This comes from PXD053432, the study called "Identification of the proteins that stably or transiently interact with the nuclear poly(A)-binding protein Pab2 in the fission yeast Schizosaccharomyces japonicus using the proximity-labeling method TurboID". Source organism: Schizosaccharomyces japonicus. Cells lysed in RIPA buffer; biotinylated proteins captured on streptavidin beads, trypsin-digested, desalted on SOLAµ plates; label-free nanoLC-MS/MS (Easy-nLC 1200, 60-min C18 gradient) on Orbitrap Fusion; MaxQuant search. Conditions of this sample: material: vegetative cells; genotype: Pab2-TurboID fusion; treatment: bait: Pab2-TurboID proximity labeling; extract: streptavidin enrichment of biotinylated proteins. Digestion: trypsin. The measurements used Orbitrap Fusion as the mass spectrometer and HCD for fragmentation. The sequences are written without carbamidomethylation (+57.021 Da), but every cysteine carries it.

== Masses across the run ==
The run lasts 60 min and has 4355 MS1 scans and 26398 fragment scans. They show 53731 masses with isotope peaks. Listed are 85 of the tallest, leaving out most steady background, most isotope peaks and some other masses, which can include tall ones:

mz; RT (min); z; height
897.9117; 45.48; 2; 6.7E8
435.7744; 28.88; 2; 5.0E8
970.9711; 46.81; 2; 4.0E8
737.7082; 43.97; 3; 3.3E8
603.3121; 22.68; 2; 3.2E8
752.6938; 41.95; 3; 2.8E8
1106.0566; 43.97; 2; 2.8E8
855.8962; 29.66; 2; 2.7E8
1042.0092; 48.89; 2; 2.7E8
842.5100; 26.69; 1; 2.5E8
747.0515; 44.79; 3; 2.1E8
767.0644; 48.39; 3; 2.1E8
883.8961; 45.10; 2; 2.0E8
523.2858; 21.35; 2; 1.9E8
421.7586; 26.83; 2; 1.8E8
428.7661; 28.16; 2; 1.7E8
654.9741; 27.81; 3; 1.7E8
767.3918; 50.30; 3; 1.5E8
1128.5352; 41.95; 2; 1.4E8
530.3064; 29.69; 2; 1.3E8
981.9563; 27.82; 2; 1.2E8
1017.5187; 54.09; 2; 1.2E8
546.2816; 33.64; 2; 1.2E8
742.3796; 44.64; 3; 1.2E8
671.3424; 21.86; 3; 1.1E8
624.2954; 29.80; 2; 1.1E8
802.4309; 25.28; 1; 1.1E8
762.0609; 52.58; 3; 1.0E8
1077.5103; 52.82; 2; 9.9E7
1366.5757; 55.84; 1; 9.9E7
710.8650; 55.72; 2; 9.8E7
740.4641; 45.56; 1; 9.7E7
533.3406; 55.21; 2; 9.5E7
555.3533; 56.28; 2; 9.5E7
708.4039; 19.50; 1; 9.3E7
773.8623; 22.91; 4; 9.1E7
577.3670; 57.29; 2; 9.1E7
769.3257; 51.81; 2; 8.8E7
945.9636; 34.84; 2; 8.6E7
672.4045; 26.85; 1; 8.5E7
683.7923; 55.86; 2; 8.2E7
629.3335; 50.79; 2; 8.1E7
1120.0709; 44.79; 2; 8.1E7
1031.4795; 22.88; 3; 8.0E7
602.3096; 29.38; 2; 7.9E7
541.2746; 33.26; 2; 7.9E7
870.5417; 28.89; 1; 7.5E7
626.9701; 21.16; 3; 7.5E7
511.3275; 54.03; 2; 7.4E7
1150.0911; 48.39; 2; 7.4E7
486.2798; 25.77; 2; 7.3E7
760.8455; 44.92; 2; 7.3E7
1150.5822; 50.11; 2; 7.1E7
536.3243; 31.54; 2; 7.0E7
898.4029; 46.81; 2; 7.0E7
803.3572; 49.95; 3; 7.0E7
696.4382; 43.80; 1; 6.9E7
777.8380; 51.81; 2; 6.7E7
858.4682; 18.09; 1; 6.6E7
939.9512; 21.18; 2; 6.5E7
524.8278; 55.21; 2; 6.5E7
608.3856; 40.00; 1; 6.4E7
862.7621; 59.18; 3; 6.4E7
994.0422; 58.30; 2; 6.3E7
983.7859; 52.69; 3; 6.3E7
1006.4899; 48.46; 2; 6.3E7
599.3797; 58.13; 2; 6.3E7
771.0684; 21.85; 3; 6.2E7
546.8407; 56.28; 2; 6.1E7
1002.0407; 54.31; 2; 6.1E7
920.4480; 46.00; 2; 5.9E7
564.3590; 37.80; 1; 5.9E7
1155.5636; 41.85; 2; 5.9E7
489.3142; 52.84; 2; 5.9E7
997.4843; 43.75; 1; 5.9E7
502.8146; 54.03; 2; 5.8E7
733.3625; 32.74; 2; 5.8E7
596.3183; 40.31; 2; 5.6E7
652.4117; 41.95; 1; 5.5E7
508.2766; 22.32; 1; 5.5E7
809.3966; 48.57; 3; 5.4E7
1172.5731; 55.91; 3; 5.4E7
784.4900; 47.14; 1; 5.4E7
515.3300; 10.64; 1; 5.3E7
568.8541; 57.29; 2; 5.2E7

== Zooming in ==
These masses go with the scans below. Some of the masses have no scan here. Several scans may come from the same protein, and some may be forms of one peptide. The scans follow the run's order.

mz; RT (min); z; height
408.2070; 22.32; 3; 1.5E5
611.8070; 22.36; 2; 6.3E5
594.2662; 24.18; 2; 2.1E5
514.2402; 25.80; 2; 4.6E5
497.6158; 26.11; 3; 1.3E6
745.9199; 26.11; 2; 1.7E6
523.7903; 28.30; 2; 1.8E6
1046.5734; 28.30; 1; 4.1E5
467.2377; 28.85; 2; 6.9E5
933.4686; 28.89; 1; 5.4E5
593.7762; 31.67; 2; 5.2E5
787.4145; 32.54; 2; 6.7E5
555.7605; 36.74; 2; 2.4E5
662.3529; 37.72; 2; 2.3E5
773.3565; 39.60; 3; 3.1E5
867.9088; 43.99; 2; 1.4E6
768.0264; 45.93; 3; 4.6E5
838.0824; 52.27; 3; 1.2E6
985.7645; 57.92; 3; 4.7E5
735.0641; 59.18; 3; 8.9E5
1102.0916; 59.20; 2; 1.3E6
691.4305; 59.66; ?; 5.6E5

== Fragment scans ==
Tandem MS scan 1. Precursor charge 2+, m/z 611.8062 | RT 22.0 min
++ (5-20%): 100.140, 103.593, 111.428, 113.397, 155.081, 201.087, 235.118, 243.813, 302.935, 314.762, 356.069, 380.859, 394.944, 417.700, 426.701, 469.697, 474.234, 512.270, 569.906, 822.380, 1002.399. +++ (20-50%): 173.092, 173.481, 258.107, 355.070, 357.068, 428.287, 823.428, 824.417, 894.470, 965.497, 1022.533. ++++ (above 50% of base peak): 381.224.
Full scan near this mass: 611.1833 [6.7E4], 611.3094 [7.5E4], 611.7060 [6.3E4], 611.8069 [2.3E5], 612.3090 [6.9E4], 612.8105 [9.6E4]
Call: AEGAADDLVPHK, probability 90%
Protein: Glucose-6-phosphate isomerase (pgi1, B6JWR1)
Labelled peaks:
a(2)	173.09
b(2)	201.09
int PH	235.12
b(3)	258.11
y(3)	381.22
y(7)	823.43
y(8)	894.47
y(9)	965.50
y(10)	1022.53

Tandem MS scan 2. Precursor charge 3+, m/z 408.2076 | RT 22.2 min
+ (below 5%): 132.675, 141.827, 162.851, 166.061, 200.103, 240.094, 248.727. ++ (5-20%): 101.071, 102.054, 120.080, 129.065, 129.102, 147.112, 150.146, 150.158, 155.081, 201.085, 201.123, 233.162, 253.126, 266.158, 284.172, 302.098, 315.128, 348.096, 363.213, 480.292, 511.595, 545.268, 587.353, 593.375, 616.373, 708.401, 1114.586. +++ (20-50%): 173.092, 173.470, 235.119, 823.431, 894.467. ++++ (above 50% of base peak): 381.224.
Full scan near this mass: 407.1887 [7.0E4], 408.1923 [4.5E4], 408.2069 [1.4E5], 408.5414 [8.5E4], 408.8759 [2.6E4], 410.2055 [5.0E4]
Same neutral mass as scan 1, in a different charge state and at about the same time. The peaks in common include scan 1's b(2), y(3), y(7) and y(8).
Call: AEGAADDLVPHK, probability 99%
Protein: Glucose-6-phosphate isomerase (pgi1, B6JWR1)
Labelled peaks:
int GA-CO	101.07
imm E	102.05
int GA	129.07
y(1)-H2O	129.10
y(1)	147.11
a(2)	173.09
int GAA	200.10
b(2)	201.09
int PH	235.12
b(3)-H2O	240.09
y(2)	284.17
int ADD	302.10
int GAAD	315.13
y(3)-H2O	363.21
y(3)	381.22
y(4)	480.29
y(5)	593.38
y(6)	708.40
y(7)	823.43
y(8)	894.47

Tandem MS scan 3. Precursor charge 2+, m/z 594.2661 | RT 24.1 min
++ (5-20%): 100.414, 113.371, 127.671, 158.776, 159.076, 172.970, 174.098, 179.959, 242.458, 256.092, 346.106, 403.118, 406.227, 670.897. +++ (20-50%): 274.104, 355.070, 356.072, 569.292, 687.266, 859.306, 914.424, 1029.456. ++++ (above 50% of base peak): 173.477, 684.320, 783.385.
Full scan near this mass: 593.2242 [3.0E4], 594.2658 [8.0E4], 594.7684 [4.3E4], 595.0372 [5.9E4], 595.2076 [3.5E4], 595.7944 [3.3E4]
Call: TGDMVDYTTGK, probability 99%
Protein: Glucose-6-phosphate isomerase (pgi1, B6JWR1)
Labelled peaks:
b(2)	159.08
b(3)-H2O	256.09
b(3)	274.10
y(4)	406.23
y(5)	569.29
y(6)	684.32
y(7)	783.39
y(8)	914.42
y(9)	1029.46

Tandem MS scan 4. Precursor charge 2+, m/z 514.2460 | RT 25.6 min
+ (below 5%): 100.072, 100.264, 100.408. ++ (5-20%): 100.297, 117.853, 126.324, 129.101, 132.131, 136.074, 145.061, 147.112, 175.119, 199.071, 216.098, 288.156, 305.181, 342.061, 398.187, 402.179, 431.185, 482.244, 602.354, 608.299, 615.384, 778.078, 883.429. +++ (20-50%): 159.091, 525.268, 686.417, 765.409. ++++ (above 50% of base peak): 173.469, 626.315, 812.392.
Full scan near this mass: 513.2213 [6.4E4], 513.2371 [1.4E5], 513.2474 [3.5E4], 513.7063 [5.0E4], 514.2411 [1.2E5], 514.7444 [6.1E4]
Call: SGAWTGYTGK, probability 99%
Protein: Glucose-6-phosphate isomerase (pgi1, B6JWR1)
Labelled peaks:
y(1)-H2O	129.10
imm Y	136.07
b(2)	145.06
y(1)	147.11
imm W	159.09
b(3)	216.10
y(3)-NH3	288.16
y(3)	305.18
y(7)-NH3++	398.19
b(4)	402.18
y(5)	525.27
y(6)-H2O	608.30
y(6)	626.32
y(7)	812.39
y(8)	883.43

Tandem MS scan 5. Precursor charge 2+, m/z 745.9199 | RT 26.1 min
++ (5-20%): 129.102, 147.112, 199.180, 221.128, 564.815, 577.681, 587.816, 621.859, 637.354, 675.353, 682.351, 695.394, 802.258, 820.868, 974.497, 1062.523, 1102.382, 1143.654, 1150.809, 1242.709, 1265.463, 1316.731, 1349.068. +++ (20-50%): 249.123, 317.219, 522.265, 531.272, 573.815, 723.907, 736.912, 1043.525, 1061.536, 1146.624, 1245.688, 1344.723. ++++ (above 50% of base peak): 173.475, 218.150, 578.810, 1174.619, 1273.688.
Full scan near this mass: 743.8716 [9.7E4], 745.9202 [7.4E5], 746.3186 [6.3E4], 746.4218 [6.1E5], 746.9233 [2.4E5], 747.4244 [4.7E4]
Call: TFVGNRPTTSIVAK, probability 99%
Protein: Glucose-6-phosphate isomerase (pgi1, B6JWR1)
Labelled peaks:
y(1)-H2O	129.10
y(1)	147.11
y(2)	218.15
a(2)	221.13
b(2)	249.12
y(3)	317.22
b(10)-H2O++	522.27
b(10)++	531.27
b(11)-H2O++	578.81
b(11)++	587.82
y(12)++	621.86
b(12)++	637.35
b(6)	675.35
y(13)++	695.39
prec-H2O++	736.91
b(9)	974.50
b(10)-H2O	1043.53
b(10)	1061.54
y(11)	1143.65
a(11)	1146.62
b(11)	1174.62
y(12)	1242.71
a(12)	1245.69
b(12)	1273.69
a(13)	1316.73
b(13)	1344.72

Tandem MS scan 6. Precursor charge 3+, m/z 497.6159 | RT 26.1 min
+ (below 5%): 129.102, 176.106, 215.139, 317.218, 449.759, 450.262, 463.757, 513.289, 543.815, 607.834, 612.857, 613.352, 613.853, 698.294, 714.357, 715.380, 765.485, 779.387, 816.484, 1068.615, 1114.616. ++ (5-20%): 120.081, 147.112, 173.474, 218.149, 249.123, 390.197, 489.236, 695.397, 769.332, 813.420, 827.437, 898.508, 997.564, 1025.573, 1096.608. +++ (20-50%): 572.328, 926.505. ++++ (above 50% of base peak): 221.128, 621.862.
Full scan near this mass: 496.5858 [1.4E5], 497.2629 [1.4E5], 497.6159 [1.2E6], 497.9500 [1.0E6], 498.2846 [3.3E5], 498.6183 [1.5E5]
The same neutral mass as scan 5, at another charge and at about the same time. The peaks in common include that scan's b(2), y(1), y(2), y(3), y(12)++ and y(13)++.
Call: TFVGNRPTTSIVAK, probability 99%
Protein: Glucose-6-phosphate isomerase (pgi1, B6JWR1)
Labelled peaks:
imm F	120.08
y(1)-H2O	129.10
y(1)	147.11
y(2)	218.15
a(2)	221.13
b(2)	249.12
y(3)	317.22
y(10)++	543.82
y(11)++	572.33
y(12)-H2O++	612.86
y(12)-NH3++	613.35
y(12)-NH3++ iso1	613.85
y(12)++	621.86
y(13)++	695.40
y(8)	816.48
y(10)-H2O	1068.62

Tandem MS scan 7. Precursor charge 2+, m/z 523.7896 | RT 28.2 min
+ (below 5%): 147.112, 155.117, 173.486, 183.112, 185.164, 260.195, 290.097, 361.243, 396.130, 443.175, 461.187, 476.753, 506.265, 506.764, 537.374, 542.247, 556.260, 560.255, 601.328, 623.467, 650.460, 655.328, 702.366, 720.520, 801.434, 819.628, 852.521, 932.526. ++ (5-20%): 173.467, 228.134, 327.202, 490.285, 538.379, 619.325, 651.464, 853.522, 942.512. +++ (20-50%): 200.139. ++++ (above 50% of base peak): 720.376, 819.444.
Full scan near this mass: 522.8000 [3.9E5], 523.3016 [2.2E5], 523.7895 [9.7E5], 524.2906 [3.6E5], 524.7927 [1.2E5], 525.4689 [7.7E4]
Call: NLVTEETIK, probability 99%
Protein: Glucose-6-phosphate isomerase (pgi1, B6JWR1)
Labelled peaks:
y(1)	147.11
a(2)	200.14
b(2)	228.13
y(2)	260.20
b(3)	327.20
y(3)	361.24
int TEET	461.19
y(4)	490.29
y(5)	619.33
y(6)-H2O	702.37
y(6)	720.38
y(7)-H2O	801.43
y(7)	819.44
y(8)	932.53

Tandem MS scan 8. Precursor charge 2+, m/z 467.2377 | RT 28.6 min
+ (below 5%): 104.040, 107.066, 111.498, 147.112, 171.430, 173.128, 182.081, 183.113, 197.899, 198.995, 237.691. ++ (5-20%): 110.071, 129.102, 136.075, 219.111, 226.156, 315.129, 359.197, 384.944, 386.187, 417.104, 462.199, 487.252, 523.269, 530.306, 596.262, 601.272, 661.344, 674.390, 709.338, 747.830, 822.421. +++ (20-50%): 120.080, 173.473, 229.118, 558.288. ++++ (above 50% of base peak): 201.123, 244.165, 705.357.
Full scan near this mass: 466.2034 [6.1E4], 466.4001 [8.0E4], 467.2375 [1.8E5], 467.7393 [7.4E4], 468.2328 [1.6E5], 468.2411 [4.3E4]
Call: DLFAQDPK, probability 99%
Protein: Glucose-6-phosphate isomerase (pgi1, B6JWR1)
Labelled peaks:
imm F	120.08
y(1)-H2O	129.10
y(1)	147.11
a(2)	201.12
int FA	219.11
y(2)-H2O	226.16
b(2)	229.12
y(2)	244.17
int AQD	315.13
y(3)	359.20
int FAQD	462.20
y(4)	487.25
y(5)	558.29
y(6)	705.36

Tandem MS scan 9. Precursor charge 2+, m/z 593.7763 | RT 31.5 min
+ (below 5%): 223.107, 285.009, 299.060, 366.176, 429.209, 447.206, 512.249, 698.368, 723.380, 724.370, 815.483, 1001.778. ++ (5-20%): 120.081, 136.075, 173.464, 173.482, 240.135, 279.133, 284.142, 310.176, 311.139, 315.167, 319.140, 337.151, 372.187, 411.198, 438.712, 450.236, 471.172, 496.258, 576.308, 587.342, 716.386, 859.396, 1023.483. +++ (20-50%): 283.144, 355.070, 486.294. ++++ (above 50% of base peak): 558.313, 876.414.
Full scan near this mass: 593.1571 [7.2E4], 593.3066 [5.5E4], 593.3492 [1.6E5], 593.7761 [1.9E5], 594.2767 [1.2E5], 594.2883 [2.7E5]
Call: YFCETPLEK, probability 99%
Protein: Glucose-6-phosphate isomerase (pgi1, B6JWR1)
Labelled peaks:
imm F	120.08
imm Y	136.08
a(2)	283.14
b(2)	311.14
y(7)++	438.71
b(3)	471.17
y(4)	486.29
y(8)++	512.25
y(5)	587.34
y(6)-H2O	698.37
y(6)	716.39
y(7)-NH3	859.40
y(7)	876.41
y(8)	1023.48

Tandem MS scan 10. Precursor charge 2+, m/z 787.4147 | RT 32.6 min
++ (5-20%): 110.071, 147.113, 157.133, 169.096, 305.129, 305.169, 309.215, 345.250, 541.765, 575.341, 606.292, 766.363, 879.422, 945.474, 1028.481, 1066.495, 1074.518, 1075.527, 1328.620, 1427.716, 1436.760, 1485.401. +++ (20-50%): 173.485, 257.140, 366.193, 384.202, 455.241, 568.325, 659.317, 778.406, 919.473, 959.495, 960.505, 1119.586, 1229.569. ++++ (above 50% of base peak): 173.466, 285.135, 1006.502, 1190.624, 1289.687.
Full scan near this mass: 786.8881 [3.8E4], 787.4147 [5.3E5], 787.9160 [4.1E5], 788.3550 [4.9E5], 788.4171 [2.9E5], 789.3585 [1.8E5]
Call: HFVALSTNETEVVK, probability 99%
Protein: Glucose-6-phosphate isomerase (pgi1, B6JWR1)
Labelled peaks:
imm H	110.07
y(1)	147.11
a(2)	257.14
b(2)	285.14
y(3)	345.25
b(3)-H2O	366.19
b(3)	384.20
b(4)	455.24
b(10)-H2O++	541.77
b(5)	568.33
y(5)	575.34
b(11)-H2O++	606.29
prec-H2O++	778.41
y(8)	919.47
y(9)	1006.50
y(10)	1119.59
y(11)	1190.62
b(11)	1229.57
y(12)	1289.69
b(13)	1427.72
y(13)	1436.76

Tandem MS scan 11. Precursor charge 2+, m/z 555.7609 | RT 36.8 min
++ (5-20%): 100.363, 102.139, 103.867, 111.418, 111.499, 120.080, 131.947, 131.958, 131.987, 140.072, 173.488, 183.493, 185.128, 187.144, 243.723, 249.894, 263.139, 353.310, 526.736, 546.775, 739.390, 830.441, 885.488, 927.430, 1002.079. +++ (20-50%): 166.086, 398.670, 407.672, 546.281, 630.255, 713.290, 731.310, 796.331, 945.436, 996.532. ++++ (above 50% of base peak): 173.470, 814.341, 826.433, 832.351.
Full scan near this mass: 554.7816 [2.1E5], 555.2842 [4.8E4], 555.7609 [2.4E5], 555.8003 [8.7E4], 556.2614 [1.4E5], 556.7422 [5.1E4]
Call: KCDPETTLF, probability 98%
Protein: Glucose-6-phosphate isomerase (pgi1, B6JWR1)
Labelled peaks:
imm F	120.08
y(1)	166.09
b(7)-H2O++	407.67
b(5)	630.26
b(6)-H2O	713.29
b(6)	731.31
b(7)-H2O	814.34
b(7)	832.35
b(8)-H2O	927.43
b(8)	945.44

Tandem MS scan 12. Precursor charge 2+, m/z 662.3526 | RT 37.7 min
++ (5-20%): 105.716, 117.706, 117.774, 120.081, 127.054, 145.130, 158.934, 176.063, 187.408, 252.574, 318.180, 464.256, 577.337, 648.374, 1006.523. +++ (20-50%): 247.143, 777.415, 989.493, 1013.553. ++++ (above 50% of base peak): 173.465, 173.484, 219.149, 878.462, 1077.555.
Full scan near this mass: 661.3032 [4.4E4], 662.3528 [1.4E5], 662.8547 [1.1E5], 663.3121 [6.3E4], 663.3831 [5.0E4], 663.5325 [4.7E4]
Call: FVAQTEALM(ox)LGK, probability 99%
Protein: Glucose-6-phosphate isomerase (pgi1, B6JWR1)
Labelled peaks:
imm F	120.08
a(2)	219.15
b(2)	247.14
b(3)	318.18
y(4)	464.26
y(5)	577.34
y(6)	648.37
y(7)	777.42
y(8)	878.46
y(9)	1006.52
y(10)-CH4SO	1013.55
y(10)	1077.56

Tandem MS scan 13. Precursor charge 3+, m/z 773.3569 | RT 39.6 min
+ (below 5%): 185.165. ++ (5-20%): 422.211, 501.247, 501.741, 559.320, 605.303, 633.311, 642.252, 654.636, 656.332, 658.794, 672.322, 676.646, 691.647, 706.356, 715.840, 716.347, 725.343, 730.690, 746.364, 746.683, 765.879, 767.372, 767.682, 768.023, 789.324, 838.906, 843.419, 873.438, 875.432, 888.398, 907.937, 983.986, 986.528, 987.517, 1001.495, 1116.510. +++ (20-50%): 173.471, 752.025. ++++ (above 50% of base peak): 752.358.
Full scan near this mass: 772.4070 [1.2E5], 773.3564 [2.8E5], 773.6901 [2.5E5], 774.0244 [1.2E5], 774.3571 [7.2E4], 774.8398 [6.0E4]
Call: DLEM(ox)HFVSNIDGTHM(ox)AEALR, probability 90%
Protein: Glucose-6-phosphate isomerase (pgi1, B6JWR1)
Labelled peaks:
y(7)++	422.21
y(9)++	501.25
y(5)	559.32
b(5)	642.25
y(12)++	672.32
y(6)	706.36
y(13)++	715.84
y(13)++ iso1	716.35
prec-CH4SO+++	752.03
prec-CH4SO+++ iso1	752.36
prec-NH3+++	767.68
b(6)	789.32
y(15)++	838.91
y(7)	843.42
b(7)	888.40
y(10)	1116.51

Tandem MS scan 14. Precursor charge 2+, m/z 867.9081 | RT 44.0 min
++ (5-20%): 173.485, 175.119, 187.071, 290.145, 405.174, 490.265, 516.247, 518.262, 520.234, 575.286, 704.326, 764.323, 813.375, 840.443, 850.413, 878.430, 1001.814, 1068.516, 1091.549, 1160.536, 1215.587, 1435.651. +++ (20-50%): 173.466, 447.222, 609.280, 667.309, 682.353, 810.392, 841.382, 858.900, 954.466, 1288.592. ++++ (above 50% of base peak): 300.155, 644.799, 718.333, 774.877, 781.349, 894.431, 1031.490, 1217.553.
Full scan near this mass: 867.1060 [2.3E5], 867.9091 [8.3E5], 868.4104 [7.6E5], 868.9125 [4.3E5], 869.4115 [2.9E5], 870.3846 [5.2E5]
Call: DALFAGEHINFTEDR, probability 99%
Protein: Glucose-6-phosphate isomerase (pgi1, B6JWR1)
Labelled peaks:
y(1)	175.12
b(2)	187.07
y(2)	290.15
b(3)	300.16
int FAGE	405.17
b(4)	447.22
a(5)	490.27
y(8)++	516.25
b(5)	518.26
y(4)	520.23
b(6)	575.29
y(10)++	609.28
y(11)++	644.80
y(5)	667.31
b(7)	704.33
y(12)++	718.33
y(6)-NH3	764.32
y(13)++	774.88
y(6)	781.35
y(14)++	810.39
b(8)	841.38
prec-H2O++	858.90
y(7)	894.43
b(9)	954.47
y(8)	1031.49
b(10)	1068.52
y(9)	1160.54
b(11)	1215.59
y(10)	1217.55
y(11)	1288.59
y(12)	1435.65

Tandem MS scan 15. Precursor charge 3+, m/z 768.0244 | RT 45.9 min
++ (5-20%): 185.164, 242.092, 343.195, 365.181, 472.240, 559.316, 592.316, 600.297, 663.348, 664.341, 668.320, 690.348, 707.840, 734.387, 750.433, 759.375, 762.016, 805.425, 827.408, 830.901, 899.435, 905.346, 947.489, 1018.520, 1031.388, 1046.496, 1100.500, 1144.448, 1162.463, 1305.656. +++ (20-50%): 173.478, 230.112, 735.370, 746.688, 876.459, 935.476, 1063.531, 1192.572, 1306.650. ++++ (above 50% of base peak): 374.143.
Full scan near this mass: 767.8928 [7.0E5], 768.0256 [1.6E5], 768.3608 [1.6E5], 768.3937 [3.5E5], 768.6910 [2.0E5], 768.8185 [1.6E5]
Against scan 13, this peptide measures about 16.00 Da lighter. Shared peaks include that scan's y(5). Moved by the same mass, divided by the ion's charge: scan 13's y(6) to 690.35, y(7) to 827.41, y(10) to 1100.50, y(13)++ to 707.84, y(15)++ to 830.90.
Call: DLEM(ox)HFVSNIDGTHMAEALR, probability 90%
Protein: Glucose-6-phosphate isomerase (pgi1, B6JWR1)
Labelled peaks:
y(5)	559.32
y(6)	690.35
y(13)++	707.84
prec-CH4SO+++	746.69
prec-H2O+++	762.02
y(7)	827.41
y(15)++	830.90
y(16)++	899.44
y(10)	1100.50
Probable second peptide in the scan: TQLEQSIAEAVAM(ox)K (2+), giving b(2) 230.11, b(3) 343.20, y(3) 365.18, b(5) 600.30, y(9) 935.48, y(10) 1063.53, y(11) 1192.57, y(12) 1305.66

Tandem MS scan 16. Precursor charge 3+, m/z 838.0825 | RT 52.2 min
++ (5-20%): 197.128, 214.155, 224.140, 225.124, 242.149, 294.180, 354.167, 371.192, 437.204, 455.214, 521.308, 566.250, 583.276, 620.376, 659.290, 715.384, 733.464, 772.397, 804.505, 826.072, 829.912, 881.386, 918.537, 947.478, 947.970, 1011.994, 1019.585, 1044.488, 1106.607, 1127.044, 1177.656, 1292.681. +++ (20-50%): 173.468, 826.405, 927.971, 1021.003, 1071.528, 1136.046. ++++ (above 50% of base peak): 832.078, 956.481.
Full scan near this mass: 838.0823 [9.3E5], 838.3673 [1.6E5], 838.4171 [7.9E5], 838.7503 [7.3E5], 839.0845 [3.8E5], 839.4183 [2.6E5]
Call: QLETEGPVDNHDASTNALVNLFK, probability 99%
Protein: Glucose-6-phosphate isomerase (pgi1, B6JWR1)
Labelled peaks:
int PV	197.13
a(2)	214.16
b(2)-H2O	224.14
b(2)-NH3	225.12
b(2)	242.15
y(2)	294.18
b(3)-NH3	354.17
b(3)	371.19
b(4)-NH3	455.21
y(4)	521.31
b(5)-H2O	583.28
y(5)	620.38
b(12)-H2O++	659.29
y(13)++	715.38
y(6)	733.46
y(14)++	772.40
y(7)	804.51
y(15)++	829.91
prec-H2O+++	832.08
b(17)-H2O++	881.39
y(8)	918.54
y(17)++	927.97
y(18)-H2O++	947.48
y(18)-NH3++	947.97
y(18)++	956.48
y(19)-H2O++	1011.99
y(9)	1019.59
y(19)++	1021.00
b(20)-H2O++	1044.49
y(20)++	1071.53
y(10)	1106.61
y(21)-H2O++	1127.04
y(21)++	1136.05
y(11)	1177.66
y(12)	1292.68

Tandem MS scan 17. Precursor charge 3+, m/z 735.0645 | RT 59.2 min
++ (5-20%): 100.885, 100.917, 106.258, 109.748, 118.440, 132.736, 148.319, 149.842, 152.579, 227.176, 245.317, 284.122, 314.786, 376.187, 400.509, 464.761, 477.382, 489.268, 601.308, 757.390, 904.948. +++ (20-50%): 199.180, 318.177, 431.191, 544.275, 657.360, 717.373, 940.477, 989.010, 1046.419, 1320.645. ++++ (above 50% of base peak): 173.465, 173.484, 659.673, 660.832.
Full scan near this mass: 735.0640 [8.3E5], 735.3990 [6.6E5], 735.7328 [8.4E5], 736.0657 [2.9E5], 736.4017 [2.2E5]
Call: LIPADFLIPLESHNPIDGNK, probability 90%
Protein: Glucose-6-phosphate isomerase (pgi1, B6JWR1)
Labelled peaks:
a(2)	199.18
b(2)	227.18
int PAD	284.12
y(3)	318.18
int DFL	376.19
int PADF	431.19
int DFLI	489.27
int PADFL	544.28
b(6)	657.36
y(18)+++	659.67
y(12)++	660.83
y(13)++	717.37
y(7)	757.39
y(16)++	904.95
y(17)++	940.48
y(18)++	989.01
y(12)	1320.65

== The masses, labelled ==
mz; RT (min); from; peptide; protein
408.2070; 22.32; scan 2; AEGAADDLVPHK; pgi1
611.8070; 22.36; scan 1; AEGAADDLVPHK; pgi1
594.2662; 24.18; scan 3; TGDMVDYTTGK; pgi1
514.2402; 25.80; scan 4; SGAWTGYTGK; pgi1
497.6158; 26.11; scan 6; TFVGNRPTTSIVAK; pgi1
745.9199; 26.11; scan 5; TFVGNRPTTSIVAK; pgi1
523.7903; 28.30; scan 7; NLVTEETIK; pgi1
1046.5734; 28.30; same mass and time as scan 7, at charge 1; NLVTEETIK; pgi1
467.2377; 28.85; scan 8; DLFAQDPK; pgi1
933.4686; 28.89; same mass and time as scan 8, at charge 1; DLFAQDPK; pgi1
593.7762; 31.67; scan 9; YFCETPLEK; pgi1
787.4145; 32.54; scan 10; HFVALSTNETEVVK; pgi1
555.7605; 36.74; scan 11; KCDPETTLF; pgi1
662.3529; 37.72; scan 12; FVAQTEALM(ox)LGK; pgi1
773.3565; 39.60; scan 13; DLEM(ox)HFVSNIDGTHM(ox)AEALR; pgi1
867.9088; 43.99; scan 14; DALFAGEHINFTEDR; pgi1
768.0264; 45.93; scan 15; DLEM(ox)HFVSNIDGTHMAEALR; pgi1
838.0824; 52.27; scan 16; QLETEGPVDNHDASTNALVNLFK; pgi1
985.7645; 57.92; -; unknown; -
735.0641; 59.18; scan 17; LIPADFLIPLESHNPIDGNK; pgi1
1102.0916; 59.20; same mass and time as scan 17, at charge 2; LIPADFLIPLESHNPIDGNK; pgi1
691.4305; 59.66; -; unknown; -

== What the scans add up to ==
- Scans 1, 2, 3, 4, 5, 6, 7, 8, 9, 10, 11, 12, 13, 14, 15, 16 and 17: 14 peptides of Glucose-6-phosphate isomerase (pgi1, B6JWR1). These scans cover residues 30-37, 63-71, 87-101, 143-152, 183-211, 247-260, 311-319, 372-382, 406-425, 434-445, 452-477 and 525-547 of its 550 residues.